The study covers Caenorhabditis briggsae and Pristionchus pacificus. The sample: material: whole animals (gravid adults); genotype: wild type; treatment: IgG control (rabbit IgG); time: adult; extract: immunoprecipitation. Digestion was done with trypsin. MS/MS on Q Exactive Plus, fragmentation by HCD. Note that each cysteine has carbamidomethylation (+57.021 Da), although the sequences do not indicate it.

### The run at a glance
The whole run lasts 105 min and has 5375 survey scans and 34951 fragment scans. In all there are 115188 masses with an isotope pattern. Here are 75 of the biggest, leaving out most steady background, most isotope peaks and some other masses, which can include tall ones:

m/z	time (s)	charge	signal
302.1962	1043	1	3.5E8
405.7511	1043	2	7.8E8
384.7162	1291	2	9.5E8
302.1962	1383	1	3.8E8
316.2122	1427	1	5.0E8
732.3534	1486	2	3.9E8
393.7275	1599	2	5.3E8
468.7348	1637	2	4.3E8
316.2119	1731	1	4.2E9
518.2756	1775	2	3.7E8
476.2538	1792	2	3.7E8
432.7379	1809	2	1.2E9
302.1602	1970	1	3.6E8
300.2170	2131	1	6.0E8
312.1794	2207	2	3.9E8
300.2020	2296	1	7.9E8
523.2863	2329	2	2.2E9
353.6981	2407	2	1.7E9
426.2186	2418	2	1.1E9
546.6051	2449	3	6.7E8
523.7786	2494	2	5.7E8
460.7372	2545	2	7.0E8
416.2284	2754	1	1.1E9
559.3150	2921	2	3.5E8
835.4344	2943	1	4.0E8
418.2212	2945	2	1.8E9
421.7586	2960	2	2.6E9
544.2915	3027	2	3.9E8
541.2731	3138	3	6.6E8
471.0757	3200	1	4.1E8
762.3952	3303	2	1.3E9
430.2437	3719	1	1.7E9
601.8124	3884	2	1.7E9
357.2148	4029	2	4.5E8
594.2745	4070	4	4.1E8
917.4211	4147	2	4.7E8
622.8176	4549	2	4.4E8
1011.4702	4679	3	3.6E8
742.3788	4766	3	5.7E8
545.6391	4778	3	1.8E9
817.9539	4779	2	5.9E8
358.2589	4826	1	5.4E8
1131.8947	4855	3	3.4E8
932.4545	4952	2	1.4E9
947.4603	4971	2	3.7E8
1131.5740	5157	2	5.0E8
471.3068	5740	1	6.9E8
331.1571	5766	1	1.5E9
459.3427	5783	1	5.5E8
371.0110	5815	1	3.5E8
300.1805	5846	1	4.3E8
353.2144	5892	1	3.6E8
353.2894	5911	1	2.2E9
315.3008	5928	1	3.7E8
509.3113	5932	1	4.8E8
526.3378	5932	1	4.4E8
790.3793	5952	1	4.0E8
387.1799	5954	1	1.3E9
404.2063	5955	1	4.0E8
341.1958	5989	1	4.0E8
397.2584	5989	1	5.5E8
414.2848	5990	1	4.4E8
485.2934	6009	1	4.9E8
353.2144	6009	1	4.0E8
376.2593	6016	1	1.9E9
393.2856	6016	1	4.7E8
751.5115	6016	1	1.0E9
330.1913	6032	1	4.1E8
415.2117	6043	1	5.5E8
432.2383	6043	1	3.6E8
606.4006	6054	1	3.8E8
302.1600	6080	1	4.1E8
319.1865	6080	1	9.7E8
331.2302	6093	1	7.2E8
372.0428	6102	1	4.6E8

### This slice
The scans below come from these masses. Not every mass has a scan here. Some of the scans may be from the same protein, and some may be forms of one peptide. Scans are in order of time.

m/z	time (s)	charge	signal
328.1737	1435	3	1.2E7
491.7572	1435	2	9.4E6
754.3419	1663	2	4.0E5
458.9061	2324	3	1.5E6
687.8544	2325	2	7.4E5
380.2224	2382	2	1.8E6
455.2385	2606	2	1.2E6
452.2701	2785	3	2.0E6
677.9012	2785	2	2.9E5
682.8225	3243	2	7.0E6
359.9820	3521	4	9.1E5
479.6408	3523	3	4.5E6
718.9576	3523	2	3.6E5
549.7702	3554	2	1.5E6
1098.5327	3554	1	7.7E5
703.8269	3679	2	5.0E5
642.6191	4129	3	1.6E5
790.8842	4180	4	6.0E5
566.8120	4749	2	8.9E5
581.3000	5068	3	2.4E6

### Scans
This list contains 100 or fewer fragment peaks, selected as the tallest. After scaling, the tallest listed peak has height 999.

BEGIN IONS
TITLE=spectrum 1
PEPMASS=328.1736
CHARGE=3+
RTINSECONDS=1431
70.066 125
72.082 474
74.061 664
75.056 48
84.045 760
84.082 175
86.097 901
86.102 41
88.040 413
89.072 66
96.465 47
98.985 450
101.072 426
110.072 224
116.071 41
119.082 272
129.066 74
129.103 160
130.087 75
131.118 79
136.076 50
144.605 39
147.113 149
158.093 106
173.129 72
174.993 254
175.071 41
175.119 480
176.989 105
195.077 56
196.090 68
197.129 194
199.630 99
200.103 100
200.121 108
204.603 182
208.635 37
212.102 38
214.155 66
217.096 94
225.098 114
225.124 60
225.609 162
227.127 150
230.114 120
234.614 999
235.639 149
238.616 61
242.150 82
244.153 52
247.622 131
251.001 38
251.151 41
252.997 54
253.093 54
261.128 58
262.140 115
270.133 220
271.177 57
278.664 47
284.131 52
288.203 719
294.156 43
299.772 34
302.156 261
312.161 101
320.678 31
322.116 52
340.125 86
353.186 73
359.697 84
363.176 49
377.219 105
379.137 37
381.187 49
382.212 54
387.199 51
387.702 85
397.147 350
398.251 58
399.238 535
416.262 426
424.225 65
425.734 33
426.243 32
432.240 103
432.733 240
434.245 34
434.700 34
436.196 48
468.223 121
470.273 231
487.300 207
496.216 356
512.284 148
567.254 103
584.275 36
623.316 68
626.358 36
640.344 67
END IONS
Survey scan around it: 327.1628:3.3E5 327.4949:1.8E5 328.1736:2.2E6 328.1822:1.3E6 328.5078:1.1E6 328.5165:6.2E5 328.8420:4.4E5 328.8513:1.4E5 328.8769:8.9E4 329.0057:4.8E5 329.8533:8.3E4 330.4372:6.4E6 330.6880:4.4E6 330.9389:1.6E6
Candidate sequences:
  DSHGVAQIR	99%
From: Small ribosomal subunit protein uS15 (WBGene00114251, A0A454Y4B0, Pristionchus pacificus)
Fragment assignments: y1 175.119, y2 288.203, y2^2 144.605, y3 416.262, y3^2 208.635, y4 487.300, y4^2 244.153, y8^2 434.245, b3 340.125, b4 397.147, b5 496.216, b6 567.254, b6^2 284.131, y1-NH3 158.093, y2-NH3 271.177, y3-H2O 398.251, y3-NH3 399.238, y3-NH3^2 200.121, y4-NH3 470.273, y4-NH3^2 235.639, y6-NH3 626.358, y7-NH3^2 382.212, y8-NH3^2 425.734, b3-H2O 322.116, b4-H2O 379.137, a1 88.040, a2 175.071, a5 468.223, int(AQ) 200.103, int(QI-CO) 214.155, int(SH) 225.098, int(QI) 242.150, int(HGV) 294.156, int(SHGV) 381.187, Imm-V 72.082, Imm-Q-NH3 84.045, Imm-L/I 86.097, Imm-Q 101.072, Imm-H 110.072

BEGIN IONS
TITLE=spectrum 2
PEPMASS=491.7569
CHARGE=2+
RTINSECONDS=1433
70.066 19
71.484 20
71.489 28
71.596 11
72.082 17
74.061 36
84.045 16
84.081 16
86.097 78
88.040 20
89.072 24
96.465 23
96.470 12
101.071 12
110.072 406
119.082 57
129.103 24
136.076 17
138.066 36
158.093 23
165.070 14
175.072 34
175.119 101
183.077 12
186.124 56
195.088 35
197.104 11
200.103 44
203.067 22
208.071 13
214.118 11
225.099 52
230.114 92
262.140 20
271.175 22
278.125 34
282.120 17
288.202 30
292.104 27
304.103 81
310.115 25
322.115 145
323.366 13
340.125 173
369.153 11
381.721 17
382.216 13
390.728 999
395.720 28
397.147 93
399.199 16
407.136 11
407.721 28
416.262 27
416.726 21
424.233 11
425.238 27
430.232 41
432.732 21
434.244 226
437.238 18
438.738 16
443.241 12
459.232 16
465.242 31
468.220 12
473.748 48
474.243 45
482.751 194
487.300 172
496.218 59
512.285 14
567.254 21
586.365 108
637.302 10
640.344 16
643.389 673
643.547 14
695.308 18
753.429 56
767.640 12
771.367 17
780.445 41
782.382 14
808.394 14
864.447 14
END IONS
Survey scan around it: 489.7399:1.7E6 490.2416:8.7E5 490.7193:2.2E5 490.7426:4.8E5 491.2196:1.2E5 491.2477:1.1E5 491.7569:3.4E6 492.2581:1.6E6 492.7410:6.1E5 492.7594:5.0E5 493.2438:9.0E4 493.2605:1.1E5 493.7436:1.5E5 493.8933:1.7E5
The same neutral mass as scan 1, at another charge and at about the same time. Shared peaks include scan 1's b4, b5, b6, y1, y2, y3, y4 and y8^2.
Candidate sequences:
  DSHGVAQIR	99%
From: Small ribosomal subunit protein uS15 (WBGene00114251, A0A454Y4B0, Pristionchus pacificus)
Fragment assignments: y1 175.119, y2 288.202, y3 416.262, y4 487.300, y5 586.365, y6 643.389, y7 780.445, y7^2 390.728, y8^2 434.244, b2 203.067, b3 340.125, b4 397.147, b5 496.218, b6 567.254, b7 695.308, b8 808.394, y1-NH3 158.093, y2-NH3 271.175, y7-NH3^2 382.216, y8-H2O^2 425.238, b3-H2O 322.115, a1 88.040, a2 175.072, a4 369.153, a5 468.220, p-H2O^2 482.751, int(HG) 195.088, int(SH-CO) 197.104, int(AQ) 200.103, int(SH) 225.099, int(SHG) 282.120, Imm-V 72.082, Imm-Q-NH3 84.045, Imm-L/I 86.097, Imm-Q 101.071, Imm-H 110.072

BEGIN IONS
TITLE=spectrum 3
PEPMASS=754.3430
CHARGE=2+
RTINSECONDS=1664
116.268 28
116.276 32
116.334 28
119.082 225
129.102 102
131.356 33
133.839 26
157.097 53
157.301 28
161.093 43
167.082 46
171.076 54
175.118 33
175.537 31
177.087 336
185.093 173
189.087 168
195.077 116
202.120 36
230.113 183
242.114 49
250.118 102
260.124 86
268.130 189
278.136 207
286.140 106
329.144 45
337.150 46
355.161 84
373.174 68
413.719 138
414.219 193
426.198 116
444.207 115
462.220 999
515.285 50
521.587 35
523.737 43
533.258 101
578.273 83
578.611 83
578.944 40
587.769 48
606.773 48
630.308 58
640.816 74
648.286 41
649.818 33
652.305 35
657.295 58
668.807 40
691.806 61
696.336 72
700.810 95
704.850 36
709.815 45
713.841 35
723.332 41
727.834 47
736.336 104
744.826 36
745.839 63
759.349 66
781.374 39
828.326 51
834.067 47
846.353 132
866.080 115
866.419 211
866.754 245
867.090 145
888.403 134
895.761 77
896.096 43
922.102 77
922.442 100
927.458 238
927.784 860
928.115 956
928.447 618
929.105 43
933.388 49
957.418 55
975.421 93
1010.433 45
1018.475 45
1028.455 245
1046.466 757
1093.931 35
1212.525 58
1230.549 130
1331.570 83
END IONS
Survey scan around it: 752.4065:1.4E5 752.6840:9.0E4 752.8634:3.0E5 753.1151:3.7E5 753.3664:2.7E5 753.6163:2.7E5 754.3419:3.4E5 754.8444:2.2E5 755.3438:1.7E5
Candidate sequences:
  LSKGEDEESAPSTSA	99%
From: peptidylprolyl isomerase (WBGene00091626, A0A2A6C101, Pristionchus pacificus)
Fragment assignments: y2 177.087, y3 278.136, y5 462.220, y6 533.258, b5 515.285, b6 630.308, b7 759.349, b8 888.403, b9 975.421, b10 1046.466, b10^2 523.737, b12 1230.549, b14^2 709.815, y3-H2O 260.124, y5-H2O 444.207, b9-H2O 957.418, b10-H2O 1028.455, b12-H2O 1212.525, b12-H2O^2 606.773, b13-H2O^2 657.295, b14-H2O^2 700.810, a10 1018.475, p-NH3^2 745.839, int(PST-H2O) 268.130, int(PST) 286.140, int(PSTS) 373.174

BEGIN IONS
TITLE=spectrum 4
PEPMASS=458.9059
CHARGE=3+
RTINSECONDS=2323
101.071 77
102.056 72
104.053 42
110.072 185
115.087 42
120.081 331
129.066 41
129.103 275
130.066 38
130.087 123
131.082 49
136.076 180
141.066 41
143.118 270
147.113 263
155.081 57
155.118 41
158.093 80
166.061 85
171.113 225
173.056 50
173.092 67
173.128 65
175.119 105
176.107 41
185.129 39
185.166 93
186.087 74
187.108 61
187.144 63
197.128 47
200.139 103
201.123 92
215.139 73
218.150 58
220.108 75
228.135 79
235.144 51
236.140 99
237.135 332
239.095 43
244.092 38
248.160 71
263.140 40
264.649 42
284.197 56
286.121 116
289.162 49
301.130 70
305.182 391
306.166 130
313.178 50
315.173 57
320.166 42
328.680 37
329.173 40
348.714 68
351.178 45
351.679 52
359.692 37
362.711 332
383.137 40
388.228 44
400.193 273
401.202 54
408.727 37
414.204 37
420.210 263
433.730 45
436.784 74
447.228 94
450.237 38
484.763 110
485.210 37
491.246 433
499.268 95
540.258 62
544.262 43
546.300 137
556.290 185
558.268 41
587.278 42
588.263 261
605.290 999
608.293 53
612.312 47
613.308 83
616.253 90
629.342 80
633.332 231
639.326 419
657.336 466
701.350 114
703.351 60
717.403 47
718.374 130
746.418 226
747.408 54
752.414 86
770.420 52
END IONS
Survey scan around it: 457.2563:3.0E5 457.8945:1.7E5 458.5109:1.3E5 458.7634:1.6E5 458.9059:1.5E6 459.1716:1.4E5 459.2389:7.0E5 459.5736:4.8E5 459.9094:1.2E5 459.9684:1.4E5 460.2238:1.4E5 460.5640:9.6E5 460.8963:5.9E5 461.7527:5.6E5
Candidate sequences:
  VHYVGTLNADGTK	99%
From: peptidylprolyl isomerase (WBGene00091626, A0A2A6C101, Pristionchus pacificus)
Fragment assignments: y1 147.113, y2 248.160, y3 305.182, y4 420.210, y5 491.246, y6 605.290, y7 718.374, y7^2 359.692, b2 237.135, b4 499.268, b5 556.290, b6 657.336, b6^2 329.173, b7 770.420, y1-H2O 129.103, y1-NH3 130.087, y6-H2O 587.278, y6-NH3 588.263, y7-NH3 701.350, y7-NH3^2 351.178, b6-H2O 639.326, b6-H2O^2 320.166, b7-H2O 752.414, b8-H2O^2 433.730, a6 629.342, int(NA-CO) 158.093, int(DG) 173.056, int(NA) 186.087, int(TL-CO) 187.144, int(TL-H2O) 197.128, int(LN-CO) 200.139, int(TL) 215.139, int(LN) 228.135, int(YV-CO) 235.144, int(ADG) 244.092, int(YV) 263.140, int(HY) 301.130, Imm-H 110.072, Imm-Y 136.076

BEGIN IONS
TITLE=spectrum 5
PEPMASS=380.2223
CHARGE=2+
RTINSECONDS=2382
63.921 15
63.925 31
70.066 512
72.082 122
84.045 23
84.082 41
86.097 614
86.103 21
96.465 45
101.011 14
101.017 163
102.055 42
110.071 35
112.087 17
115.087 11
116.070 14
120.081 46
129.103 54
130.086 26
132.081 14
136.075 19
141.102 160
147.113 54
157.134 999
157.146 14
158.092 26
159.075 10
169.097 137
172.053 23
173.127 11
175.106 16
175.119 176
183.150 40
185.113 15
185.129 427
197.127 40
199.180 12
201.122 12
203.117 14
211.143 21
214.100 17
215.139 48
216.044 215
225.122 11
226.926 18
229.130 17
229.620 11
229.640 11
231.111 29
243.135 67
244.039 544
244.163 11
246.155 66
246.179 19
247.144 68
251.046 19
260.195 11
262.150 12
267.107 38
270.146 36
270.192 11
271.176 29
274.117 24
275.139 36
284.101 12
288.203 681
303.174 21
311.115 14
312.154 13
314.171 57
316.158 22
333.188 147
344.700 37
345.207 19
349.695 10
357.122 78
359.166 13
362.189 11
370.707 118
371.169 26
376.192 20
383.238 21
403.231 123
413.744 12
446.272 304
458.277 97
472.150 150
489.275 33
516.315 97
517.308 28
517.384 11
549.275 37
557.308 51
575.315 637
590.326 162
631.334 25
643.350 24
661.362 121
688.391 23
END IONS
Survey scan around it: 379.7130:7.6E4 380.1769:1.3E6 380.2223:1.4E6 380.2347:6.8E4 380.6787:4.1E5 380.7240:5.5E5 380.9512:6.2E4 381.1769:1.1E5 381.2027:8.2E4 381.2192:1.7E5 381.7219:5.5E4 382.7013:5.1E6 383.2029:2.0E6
Candidate sequences:
  ALELSAR	90%
From: peptidylprolyl isomerase (WBGene00091626, A0A2A6C101, Pristionchus pacificus)
Fragment assignments: y1 175.119, y2 246.155, y3 333.188, y4 446.272, y5 575.315, y6 688.391, y6^2 344.700, b2 185.129, b3 314.171, y1-NH3 158.092, y2-NH3 229.130, y3-NH3 316.158, y5-H2O 557.308, a2 157.134, int(SA) 159.075, int(LS-CO) 173.127, int(LS) 201.122, int(LE-CO) 215.139, int(LE-H2O) 225.122, int(LE) 243.135, Imm-E-H2O 84.045, Imm-L/I 86.097, Imm-E 102.055, Imm-R-NH3 112.087

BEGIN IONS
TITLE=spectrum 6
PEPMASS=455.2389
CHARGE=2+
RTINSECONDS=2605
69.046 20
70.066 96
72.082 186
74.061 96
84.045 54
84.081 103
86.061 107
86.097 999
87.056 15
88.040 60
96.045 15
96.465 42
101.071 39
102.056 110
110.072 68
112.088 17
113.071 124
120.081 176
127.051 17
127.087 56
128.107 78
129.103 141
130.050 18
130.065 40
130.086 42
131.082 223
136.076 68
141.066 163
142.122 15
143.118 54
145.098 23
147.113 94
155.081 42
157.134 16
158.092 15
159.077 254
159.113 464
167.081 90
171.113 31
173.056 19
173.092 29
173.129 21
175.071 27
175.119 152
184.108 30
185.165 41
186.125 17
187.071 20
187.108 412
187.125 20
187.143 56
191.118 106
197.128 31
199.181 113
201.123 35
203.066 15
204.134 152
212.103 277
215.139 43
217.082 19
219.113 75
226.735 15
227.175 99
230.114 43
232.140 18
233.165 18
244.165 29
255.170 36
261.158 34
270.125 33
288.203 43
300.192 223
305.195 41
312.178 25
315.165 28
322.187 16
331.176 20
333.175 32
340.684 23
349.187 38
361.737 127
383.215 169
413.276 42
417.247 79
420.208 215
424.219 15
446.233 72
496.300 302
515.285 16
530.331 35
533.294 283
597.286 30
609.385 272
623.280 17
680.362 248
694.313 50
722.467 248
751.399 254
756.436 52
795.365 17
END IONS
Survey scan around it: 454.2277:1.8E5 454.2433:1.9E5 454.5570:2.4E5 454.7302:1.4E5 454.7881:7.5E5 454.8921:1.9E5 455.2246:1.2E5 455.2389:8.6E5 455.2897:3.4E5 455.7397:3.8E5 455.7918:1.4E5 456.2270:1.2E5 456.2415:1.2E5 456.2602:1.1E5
Candidate sequences:
  GTAFLSEGK	99%
From: peptidylprolyl isomerase (WBGene00091626, A0A2A6C101, Pristionchus pacificus)
Fragment assignments: y1 147.113, y2 204.134, y3 333.175, y4 420.208, y5 533.294, y6 680.362, y6^2 340.684, y7 751.399, b2 159.077, b3 230.114, y1-H2O 129.103, y1-NH3 130.086, y2-H2O 186.125, y2-NH3 187.108, y3-H2O 315.165, y5-H2O 515.285, b2-H2O 141.066, b3-H2O 212.103, a2 131.082, p-H2O^2 446.233, int(TA-CO) 145.098, int(TA-H2O) 155.081, int(TA) 173.092, int(LS-CO) 173.129, int(EG) 187.071, int(AF-CO) 191.118, int(LS) 201.123, int(SE) 217.082, int(AF) 219.113, int(FL-CO) 233.165, int(FL) 261.158, Imm-T 74.061, Imm-E-H2O 84.045, Imm-K-NH3 84.081, Imm-L/I 86.097, Imm-E 102.056, Imm-F 120.081

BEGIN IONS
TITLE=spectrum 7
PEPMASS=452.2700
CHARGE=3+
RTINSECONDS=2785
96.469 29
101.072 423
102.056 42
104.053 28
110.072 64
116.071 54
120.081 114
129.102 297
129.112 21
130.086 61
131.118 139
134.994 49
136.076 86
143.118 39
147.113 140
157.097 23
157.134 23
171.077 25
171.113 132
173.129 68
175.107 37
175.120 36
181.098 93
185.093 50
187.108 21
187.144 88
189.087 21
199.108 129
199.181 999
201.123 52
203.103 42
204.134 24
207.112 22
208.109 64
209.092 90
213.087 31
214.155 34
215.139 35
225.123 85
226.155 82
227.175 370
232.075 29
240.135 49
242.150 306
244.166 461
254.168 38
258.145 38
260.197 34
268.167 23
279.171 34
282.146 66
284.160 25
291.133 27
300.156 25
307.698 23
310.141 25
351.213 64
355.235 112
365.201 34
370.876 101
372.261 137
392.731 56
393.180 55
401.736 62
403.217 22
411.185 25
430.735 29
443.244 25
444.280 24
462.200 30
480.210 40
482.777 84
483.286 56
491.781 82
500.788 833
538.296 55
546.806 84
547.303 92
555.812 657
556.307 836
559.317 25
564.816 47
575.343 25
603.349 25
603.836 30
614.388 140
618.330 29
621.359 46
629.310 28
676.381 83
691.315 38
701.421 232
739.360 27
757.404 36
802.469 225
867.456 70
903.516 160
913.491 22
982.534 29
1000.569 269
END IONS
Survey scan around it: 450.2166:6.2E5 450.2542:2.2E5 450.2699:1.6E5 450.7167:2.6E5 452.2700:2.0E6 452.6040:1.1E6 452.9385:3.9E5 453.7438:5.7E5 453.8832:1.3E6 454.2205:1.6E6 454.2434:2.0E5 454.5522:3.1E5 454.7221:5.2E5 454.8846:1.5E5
Candidate sequences:
  ILQPTTSLEKPK	99%
From: peptidylprolyl isomerase (WBGene00091626, A0A2A6C101, Pristionchus pacificus)
Fragment assignments: y1 147.113, y2 244.166, y3 372.261, y5 614.388, y5^2 307.698, y6 701.421, y6^2 351.213, y7 802.469, y7^2 401.736, y8 903.516, y9 1000.569, y9^2 500.788, y10^2 564.816, y11^2 621.359, b2 227.175, b3 355.235, y1-H2O 129.102, y1-NH3 130.086, y2-H2O 226.155, y4-H2O^2 242.150, y7-H2O^2 392.731, y9-H2O^2 491.781, y10-H2O^2 555.812, y10-NH3^2 556.307, a2 199.181, int(TS-H2O) 171.077, int(PT-CO) 171.113, int(SL-CO) 173.129, int(TT-CO) 175.107, int(PT-H2O) 181.098, int(TT-H2O) 185.093, int(TS) 189.087, int(PT) 199.108, int(SL) 201.123, int(TT) 203.103, int(EK-H2O) 240.135, int(EK) 258.145, int(PTT-H2O) 282.146, int(PTT) 300.156, int(TTSL) 403.217, Imm-Q 101.072, Imm-E 102.056

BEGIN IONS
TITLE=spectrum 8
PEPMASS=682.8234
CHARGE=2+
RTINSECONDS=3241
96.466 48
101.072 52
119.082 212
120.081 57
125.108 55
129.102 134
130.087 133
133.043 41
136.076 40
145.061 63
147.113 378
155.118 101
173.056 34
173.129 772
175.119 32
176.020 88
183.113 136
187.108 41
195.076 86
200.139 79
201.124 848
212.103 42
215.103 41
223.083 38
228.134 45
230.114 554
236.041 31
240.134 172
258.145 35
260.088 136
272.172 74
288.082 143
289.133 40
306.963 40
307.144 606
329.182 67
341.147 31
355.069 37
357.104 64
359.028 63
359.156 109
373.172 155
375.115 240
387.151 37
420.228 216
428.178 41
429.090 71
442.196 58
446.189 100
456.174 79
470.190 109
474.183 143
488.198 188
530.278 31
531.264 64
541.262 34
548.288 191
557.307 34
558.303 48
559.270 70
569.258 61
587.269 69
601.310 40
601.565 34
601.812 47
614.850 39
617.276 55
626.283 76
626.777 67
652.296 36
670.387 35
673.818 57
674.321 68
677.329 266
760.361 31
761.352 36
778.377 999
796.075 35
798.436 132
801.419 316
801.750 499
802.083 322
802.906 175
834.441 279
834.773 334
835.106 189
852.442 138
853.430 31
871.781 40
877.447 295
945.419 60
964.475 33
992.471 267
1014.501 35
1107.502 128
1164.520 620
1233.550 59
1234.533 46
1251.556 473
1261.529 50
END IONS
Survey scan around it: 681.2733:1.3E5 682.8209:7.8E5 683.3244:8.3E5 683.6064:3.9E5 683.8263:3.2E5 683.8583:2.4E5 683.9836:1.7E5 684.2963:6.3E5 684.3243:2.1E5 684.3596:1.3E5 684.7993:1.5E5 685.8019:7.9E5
Candidate sequences:
  LSGDDVTEQICK	99%
From: Small ribosomal subunit protein uS15 (WBGene00114251, A0A454Y4B0, Pristionchus pacificus)
Fragment assignments: y1 147.113, y2 307.144, y3 420.228, y4 548.288, y5 677.329, y6 778.377, y7 877.447, y8 992.471, y9 1107.502, y10 1164.520, y11 1251.556, y11^2 626.283, b2 201.124, b3 258.145, b4 373.172, b5 488.198, b6 587.269, b9 945.419, y1-H2O 129.102, y1-NH3 130.087, y2-H2O 289.133, y4-H2O 530.278, y4-NH3 531.264, y6-H2O 760.361, y6-NH3 761.352, y11-H2O 1233.550, y11-NH3 1234.533, y11-H2O^2 617.276, b2-H2O 183.113, b3-H2O 240.134, b5-H2O 470.190, b6-H2O 569.258, a2 173.129, a6 559.270, p-H2O^2 673.818, int(SG) 145.061, int(GD) 173.056, int(DV-CO) 187.108, int(DV) 215.103, int(SGD) 260.088, int(GDD) 288.082, int(TEQ-H2O) 341.147, int(TEQ) 359.156, int(SGDD) 375.115, int(GDDV) 387.151, Imm-Q 101.072, Imm-C(cam) 133.043, p-H2O^2 iso1 674.321

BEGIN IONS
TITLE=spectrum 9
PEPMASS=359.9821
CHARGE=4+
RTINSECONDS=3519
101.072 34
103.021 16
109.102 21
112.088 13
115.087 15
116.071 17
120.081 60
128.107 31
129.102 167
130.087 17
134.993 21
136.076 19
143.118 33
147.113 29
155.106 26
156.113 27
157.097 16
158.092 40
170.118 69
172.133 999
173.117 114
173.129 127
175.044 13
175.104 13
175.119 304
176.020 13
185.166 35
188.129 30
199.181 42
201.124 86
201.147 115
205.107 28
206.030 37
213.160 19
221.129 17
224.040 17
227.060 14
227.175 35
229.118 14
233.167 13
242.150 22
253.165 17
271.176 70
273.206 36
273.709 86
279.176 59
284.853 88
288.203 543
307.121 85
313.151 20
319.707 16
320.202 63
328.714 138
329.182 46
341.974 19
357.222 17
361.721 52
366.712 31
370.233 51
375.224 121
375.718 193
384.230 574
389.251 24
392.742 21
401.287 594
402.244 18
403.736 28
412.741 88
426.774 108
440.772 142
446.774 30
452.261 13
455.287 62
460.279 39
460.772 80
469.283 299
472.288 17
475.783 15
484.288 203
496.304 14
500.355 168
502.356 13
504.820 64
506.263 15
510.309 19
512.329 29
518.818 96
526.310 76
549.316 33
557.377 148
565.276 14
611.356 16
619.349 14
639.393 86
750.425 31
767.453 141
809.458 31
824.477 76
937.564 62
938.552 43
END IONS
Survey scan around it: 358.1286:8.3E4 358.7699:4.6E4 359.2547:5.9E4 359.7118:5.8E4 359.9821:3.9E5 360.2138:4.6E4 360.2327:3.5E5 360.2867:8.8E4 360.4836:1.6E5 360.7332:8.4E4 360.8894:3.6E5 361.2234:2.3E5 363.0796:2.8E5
Candidate sequences:
  KGLRPSQIGVILR	99%
From: Small ribosomal subunit protein uS15 (WBGene00114251, A0A454Y4B0, Pristionchus pacificus)
Fragment assignments: y1 175.119, y2 288.203, y3 401.287, y3^2 201.147, y4 500.355, y5 557.377, b6 639.393, b6^2 320.202, b7 767.453, b7^2 384.230, b8^2 440.772, b9 937.564, b9^2 469.283, b10^2 518.818, y1-NH3 158.092, y2-NH3 271.176, b7-NH3 750.425, b7-H2O^2 375.224, b7-NH3^2 375.718, b9-H2O^2 460.279, b9-NH3^2 460.772, b10-NH3^2 510.309, int(GV-CO) 129.102, int(GV) 157.097, int(VI-CO) 185.166, int(IL-CO) 199.181, int(VI) 213.160, int(IL) 227.175, int(QI) 242.150, int(PSQ) 313.151, int(SQI) 329.182, Imm-Q 101.072, Imm-R-NH3 112.088

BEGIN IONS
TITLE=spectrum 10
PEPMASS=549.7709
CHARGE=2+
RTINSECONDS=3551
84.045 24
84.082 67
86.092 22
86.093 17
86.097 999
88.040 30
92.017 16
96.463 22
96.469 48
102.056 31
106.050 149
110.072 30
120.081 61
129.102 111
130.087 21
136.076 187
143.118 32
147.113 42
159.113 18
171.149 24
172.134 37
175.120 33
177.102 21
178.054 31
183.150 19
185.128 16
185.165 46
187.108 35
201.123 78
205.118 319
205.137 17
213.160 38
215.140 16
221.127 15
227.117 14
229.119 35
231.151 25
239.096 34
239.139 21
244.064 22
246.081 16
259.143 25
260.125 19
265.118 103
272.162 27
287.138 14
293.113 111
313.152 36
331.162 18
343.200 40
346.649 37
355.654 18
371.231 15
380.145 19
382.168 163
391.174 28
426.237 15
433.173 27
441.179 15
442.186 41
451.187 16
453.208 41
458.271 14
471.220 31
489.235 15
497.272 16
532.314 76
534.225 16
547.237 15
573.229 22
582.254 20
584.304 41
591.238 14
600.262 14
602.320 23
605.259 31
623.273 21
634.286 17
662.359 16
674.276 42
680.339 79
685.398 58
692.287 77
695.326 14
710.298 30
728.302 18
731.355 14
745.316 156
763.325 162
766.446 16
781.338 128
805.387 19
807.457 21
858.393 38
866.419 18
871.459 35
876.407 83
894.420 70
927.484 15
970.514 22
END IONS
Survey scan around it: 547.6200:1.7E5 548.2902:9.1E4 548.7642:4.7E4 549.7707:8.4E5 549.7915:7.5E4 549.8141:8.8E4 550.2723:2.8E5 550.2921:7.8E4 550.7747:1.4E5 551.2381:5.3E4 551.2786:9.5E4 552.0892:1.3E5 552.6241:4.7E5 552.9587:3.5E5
Candidate sequences:
  YESATASALVS	99%
From: Small ribosomal subunit protein uS15 (WBGene00114251, A0A454Y4B0, Pristionchus pacificus)
Fragment assignments: y1 106.050, y2 205.118, b2 293.113, b3 380.145, b4 451.187, b6 623.273, b7 710.298, b8 781.338, b9 894.420, y1-H2O 88.040, y2-H2O 187.108, y4-H2O 371.231, b4-H2O 433.173, b5-H2O 534.225, b6-H2O 605.259, b7-H2O 692.287, b8-H2O 763.325, b9-H2O 876.407, a2 265.118, int(AL) 185.128, int(LV-CO) 185.165, int(LV) 213.160, int(SAT) 260.125, int(SAL) 272.162, int(SATA) 331.162, int(ASAL) 343.200, Imm-E-H2O 84.045, Imm-L/I 86.097, Imm-E 102.056, Imm-Y 136.076

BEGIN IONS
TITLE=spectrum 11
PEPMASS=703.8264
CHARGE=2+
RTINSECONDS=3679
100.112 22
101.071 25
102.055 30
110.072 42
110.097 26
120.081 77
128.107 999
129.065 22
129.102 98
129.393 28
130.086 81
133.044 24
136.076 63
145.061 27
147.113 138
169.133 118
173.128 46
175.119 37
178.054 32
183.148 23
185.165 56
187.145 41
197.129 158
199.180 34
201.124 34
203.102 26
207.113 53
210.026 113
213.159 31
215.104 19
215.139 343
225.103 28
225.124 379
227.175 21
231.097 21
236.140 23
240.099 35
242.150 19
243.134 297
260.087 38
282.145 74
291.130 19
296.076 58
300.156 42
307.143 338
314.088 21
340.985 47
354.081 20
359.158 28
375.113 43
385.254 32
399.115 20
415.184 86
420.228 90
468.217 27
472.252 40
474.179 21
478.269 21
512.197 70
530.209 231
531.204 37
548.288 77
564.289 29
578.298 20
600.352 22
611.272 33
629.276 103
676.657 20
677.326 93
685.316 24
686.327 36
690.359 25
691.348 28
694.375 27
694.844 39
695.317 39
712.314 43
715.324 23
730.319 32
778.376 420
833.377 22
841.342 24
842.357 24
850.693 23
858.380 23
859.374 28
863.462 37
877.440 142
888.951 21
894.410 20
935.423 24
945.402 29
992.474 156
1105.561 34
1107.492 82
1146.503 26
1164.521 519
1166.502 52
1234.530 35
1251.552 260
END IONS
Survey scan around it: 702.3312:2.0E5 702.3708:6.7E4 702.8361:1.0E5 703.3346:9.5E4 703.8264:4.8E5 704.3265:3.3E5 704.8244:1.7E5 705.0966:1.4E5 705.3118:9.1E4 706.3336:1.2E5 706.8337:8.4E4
Compared with scan 8, this peptide measures about 42.01 Da heavier. Shared peaks include scan 8's y4, y5, y6, y7, y8, y9, y10 and y11. Moved by the same mass: scan 8's b2 to 243.134, b3 to 300.156, b4 to 415.184, b5 to 530.209, b6 to 629.276.
Candidate sequences:
  [+42.0106]-LSGDDVTEQICK	80%
From: Small ribosomal subunit protein uS15 (WBGene00114251, A0A454Y4B0, Pristionchus pacificus), if the peptide is right
Fragment assignments: y1 147.113, y2 307.143, y3 420.228, y4 548.288, y5 677.326, y6 778.376, y7 877.440, y8 992.474, y9 1107.492, y10 1164.521, y11 1251.552, b2 243.134, b3 300.156, b4 415.184, b5 530.209, b6 629.276, b7 730.319, b8 859.374, y1-H2O 129.102, y1-NH3 130.086, y10-H2O 1146.503, y11-NH3 1234.530, b2-H2O 225.124, b3-H2O 282.145, b5-H2O 512.197, b6-H2O 611.272, b7-H2O 712.314, a1 128.107, a2 215.139, p-NH3^2 695.317, int(SG) 145.061, int(VT-CO) 173.128, int(VT) 201.124, int(TE-CO) 203.102, int(DV) 215.104, int(TE) 231.097, int(QI) 242.150, int(SGD) 260.087, int(TEQ) 359.158, int(SGDD) 375.113, Imm-Q 101.071, Imm-E 102.055, Imm-C(cam) 133.044

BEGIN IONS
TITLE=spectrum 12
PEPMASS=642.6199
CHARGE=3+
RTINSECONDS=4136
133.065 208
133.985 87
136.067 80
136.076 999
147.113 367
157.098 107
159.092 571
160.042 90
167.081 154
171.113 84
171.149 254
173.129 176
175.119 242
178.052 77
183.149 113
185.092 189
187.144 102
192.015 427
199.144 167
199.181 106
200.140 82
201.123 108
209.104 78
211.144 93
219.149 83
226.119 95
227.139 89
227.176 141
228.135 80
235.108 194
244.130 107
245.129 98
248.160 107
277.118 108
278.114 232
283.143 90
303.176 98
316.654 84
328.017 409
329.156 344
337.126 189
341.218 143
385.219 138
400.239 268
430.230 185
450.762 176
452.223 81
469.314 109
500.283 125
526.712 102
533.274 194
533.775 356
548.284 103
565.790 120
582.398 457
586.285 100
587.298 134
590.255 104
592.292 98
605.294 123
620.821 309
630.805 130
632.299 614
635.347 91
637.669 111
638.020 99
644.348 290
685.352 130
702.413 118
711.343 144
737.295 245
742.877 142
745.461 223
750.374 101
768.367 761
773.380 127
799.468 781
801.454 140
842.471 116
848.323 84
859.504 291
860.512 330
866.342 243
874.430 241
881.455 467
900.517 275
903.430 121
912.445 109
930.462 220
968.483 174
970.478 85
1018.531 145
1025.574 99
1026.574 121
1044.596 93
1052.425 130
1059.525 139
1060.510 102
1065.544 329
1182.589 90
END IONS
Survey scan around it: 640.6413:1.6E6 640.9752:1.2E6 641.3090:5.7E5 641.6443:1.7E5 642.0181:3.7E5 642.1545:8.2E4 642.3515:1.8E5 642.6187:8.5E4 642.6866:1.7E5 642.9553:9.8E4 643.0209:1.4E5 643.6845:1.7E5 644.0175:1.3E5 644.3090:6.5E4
Candidate sequences:
  DFDKVPATWEM[+15.9949]CPADK	95%
From: peptidylprolyl isomerase (WBGene00091626, A0A2A6C101, Pristionchus pacificus)
Fragment assignments: y1 147.113, y4 430.230, y5 590.255, y6 737.295, y7 866.342, y8 1052.425, y8^2 526.712, b5 605.294, b7 773.380, b8 874.430, b9 1060.510, y2-H2O 244.130, y7-H2O 848.323, a2 235.108, Imm-W 159.092

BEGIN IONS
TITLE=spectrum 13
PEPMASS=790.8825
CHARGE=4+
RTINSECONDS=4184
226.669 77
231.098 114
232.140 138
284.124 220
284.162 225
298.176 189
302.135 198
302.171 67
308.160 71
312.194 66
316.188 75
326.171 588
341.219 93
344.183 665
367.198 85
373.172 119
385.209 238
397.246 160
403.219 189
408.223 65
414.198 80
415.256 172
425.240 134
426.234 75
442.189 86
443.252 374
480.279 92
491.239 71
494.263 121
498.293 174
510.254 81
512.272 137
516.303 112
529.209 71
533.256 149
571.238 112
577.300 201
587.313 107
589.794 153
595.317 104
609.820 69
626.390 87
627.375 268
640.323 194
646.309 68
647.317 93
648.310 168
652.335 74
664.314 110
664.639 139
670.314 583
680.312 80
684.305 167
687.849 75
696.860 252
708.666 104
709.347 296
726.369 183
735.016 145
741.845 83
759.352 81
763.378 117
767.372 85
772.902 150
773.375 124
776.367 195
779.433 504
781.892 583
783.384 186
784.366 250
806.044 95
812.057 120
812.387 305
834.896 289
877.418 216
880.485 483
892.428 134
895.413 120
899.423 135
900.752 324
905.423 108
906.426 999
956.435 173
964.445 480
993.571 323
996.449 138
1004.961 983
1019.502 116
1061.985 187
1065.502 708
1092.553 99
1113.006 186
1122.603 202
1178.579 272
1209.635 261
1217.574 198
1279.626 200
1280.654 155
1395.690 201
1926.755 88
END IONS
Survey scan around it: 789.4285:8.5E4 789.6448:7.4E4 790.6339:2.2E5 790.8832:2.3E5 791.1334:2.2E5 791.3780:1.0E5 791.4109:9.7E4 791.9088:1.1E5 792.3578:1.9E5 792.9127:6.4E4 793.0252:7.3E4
Candidate sequences:
  ETIVPGEPLTNPNETSTCTVHVVGEHEGR as its M+1 isotope	99%
From: peptidylprolyl isomerase (WBGene00091626, A0A2A6C101, Pristionchus pacificus)
Fragment assignments: y2 232.140, y6 684.305, y7 783.384, y9 1019.502, y9^2 510.254, y14^2 784.366, y15^2 834.896, y16^2 899.423, y17^2 956.435, y18^2 1004.961, y18^3 670.314, y19^2 1061.985, y22^2 1217.574, y22^3 812.057, y25^3 906.426, b2 231.098, b3 344.183, b4 443.252, b7 726.369, y18-NH3^2 996.449, b3-H2O 326.171, b4-H2O 425.240, a3 316.188, a4 415.256, int(PGE) 284.124, int(PLT) 312.194, int(VVGE) 385.209, int(PLTN) 426.234, int(PGEPL) 494.263, y22^3 iso1 812.387

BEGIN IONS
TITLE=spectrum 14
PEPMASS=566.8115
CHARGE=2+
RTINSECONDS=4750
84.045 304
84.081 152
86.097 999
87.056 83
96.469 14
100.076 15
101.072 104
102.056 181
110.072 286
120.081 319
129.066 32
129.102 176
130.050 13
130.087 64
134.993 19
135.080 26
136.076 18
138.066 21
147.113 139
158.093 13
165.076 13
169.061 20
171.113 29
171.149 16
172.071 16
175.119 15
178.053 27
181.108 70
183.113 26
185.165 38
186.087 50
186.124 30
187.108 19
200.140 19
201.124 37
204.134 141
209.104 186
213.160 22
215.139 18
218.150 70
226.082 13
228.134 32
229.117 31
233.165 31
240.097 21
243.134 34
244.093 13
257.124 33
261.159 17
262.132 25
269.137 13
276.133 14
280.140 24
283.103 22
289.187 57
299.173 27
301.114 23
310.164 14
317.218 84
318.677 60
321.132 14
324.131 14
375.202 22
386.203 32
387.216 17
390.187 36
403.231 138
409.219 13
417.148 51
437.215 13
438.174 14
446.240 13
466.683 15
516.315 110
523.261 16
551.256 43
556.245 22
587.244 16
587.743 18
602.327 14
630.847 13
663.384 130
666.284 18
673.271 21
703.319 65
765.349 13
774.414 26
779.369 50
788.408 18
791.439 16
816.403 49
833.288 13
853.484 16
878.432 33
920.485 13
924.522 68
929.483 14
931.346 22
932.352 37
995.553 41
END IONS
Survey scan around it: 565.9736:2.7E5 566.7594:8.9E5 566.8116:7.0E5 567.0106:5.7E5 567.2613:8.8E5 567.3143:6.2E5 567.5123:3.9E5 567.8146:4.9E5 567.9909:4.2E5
Candidate sequences:
  HAAFEFILGK	99%
From: peptidylprolyl isomerase (WBGene00091626, A0A2A6C101, Pristionchus pacificus)
Fragment assignments: y1 147.113, y2 204.134, y3 317.218, y5^2 289.187, y7 853.484, y8 924.522, y9 995.553, b2 209.104, b3 280.140, b5 556.245, b6 703.319, b7 816.403, b8 929.483, y1-H2O 129.102, y1-NH3 130.087, y2-H2O 186.124, y2-NH3 187.108, b3-H2O 262.132, a2 181.108, a7 788.408, int(LG) 171.113, int(FI-CO) 233.165, int(FI) 261.159, Imm-E-H2O 84.045, Imm-K-NH3 84.081, Imm-L/I 86.097, Imm-E 102.056, Imm-H 110.072, Imm-F 120.081

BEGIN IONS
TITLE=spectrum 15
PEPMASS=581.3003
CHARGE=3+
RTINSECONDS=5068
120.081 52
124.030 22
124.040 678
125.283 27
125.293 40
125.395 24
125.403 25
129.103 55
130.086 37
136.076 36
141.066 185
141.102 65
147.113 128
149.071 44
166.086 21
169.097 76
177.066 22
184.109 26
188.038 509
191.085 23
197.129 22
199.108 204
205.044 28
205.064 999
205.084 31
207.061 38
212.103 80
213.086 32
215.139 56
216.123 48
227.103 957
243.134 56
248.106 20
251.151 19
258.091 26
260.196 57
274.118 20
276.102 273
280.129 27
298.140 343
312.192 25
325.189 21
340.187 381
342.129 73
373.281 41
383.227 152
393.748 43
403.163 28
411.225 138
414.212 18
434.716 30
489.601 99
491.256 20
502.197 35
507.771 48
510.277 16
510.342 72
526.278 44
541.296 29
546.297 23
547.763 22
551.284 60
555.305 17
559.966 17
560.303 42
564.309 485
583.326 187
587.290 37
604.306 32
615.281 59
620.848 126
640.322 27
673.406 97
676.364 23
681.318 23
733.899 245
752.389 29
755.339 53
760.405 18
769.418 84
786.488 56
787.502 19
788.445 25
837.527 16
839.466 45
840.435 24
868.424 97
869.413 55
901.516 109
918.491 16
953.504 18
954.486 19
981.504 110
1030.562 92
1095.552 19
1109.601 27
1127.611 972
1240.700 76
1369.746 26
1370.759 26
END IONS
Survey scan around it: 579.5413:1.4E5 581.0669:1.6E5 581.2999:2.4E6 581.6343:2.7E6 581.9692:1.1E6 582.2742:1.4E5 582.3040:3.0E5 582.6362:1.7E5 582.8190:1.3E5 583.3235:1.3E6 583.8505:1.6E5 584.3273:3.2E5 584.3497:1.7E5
Candidate sequences:
  GM[+15.9949]APEIPEDLYHLIK	99%
From: Small ribosomal subunit protein uS15 (WBGene00114251, A0A454Y4B0, Pristionchus pacificus)
Fragment assignments: y1 147.113, y2 260.196, y3 373.281, y4 510.342, y5 673.406, y6 786.488, y6^2 393.748, y7 901.516, y8 1030.562, y9 1127.611, y9^2 564.309, y10 1240.700, y10^2 620.848, y11 1369.746, y12^2 733.899, y12^3 489.601, y13^2 769.418, b2 205.064, b3 276.102, b5 502.197, b6 615.281, y1-H2O 129.103, y1-NH3 130.086, y9-H2O 1109.601, y9-H2O^2 555.305, y11-H2O^2 676.364, y13-H2O^2 760.405, b2-CH4SO 141.066, b3-CH4SO 212.103, b3-H2O 258.091, b6-CH4SO 551.284, a3 248.106, a6 587.290, p-CH4SO^3 559.966, int(AP-CO) 141.102, int(AP) 169.097, int(PE-CO) 199.108, int(EI-CO) 215.139, int(PE) 227.103, int(EI) 243.134, int(HL) 251.151, int(APE-H2O) 280.129, int(APE) 298.140, int(PEI) 340.187, int(PED) 342.129, int(APEI) 411.225, int(LYH) 414.212, int(PEDLYH) 755.339, Imm-Y 136.076, y11 iso1 1370.759

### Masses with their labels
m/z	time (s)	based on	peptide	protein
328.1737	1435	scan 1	DSHGVAQIR	Small ribosomal subunit protein uS15 (A0A454Y4B0)
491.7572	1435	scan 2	DSHGVAQIR	Small ribosomal subunit protein uS15 (A0A454Y4B0)
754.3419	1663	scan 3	LSKGEDEESAPSTSA	peptidylprolyl isomerase (A0A2A6C101)
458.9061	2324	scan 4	VHYVGTLNADGTK	peptidylprolyl isomerase (A0A2A6C101)
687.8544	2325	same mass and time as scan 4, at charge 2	VHYVGTLNADGTK	peptidylprolyl isomerase (A0A2A6C101)
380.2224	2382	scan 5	ALELSAR	peptidylprolyl isomerase (A0A2A6C101)
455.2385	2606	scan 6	GTAFLSEGK	peptidylprolyl isomerase (A0A2A6C101)
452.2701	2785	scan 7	ILQPTTSLEKPK	peptidylprolyl isomerase (A0A2A6C101)
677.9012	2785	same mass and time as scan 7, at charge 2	ILQPTTSLEKPK	peptidylprolyl isomerase (A0A2A6C101)
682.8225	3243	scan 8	LSGDDVTEQICK	Small ribosomal subunit protein uS15 (A0A454Y4B0)
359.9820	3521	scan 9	KGLRPSQIGVILR	Small ribosomal subunit protein uS15 (A0A454Y4B0)
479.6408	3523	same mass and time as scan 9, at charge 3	KGLRPSQIGVILR	Small ribosomal subunit protein uS15 (A0A454Y4B0)
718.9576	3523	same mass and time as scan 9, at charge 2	KGLRPSQIGVILR	Small ribosomal subunit protein uS15 (A0A454Y4B0)
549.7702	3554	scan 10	YESATASALVS	Small ribosomal subunit protein uS15 (A0A454Y4B0)
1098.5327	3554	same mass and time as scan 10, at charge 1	YESATASALVS	Small ribosomal subunit protein uS15 (A0A454Y4B0)
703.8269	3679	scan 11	[+42.0106]-LSGDDVTEQICK (uncertain)	Small ribosomal subunit protein uS15 (A0A454Y4B0), if the peptide is right
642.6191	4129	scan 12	DFDKVPATWEM[+15.9949]CPADK	peptidylprolyl isomerase (A0A2A6C101)
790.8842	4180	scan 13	ETIVPGEPLTNPNETSTCTVHVVGEHEGR as its M+1 isotope	peptidylprolyl isomerase (A0A2A6C101)
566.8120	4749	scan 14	HAAFEFILGK	peptidylprolyl isomerase (A0A2A6C101)
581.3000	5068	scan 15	GM[+15.9949]APEIPEDLYHLIK	Small ribosomal subunit protein uS15 (A0A454Y4B0)

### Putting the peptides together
- Scans 1, 2, 8, 9, 10 and 15: 5 peptides of Small ribosomal subunit protein uS15 (WBGene00114251, A0A454Y4B0, Pristionchus pacificus). These scans cover residues 28-39, 43-64, 79-93 and 141-151 of its 151 residues. Scan 11 may belong here too.
- Scans 3, 4, 5, 6, 7, 12, 13 and 14: 8 peptides of peptidylprolyl isomerase (WBGene00091626, A0A2A6C101, Pristionchus pacificus). These scans cover residues 22-33, 40-52, 60-69, 139-167, 238-253, 264-272, 332-338 and 405-419 of its 419 residues.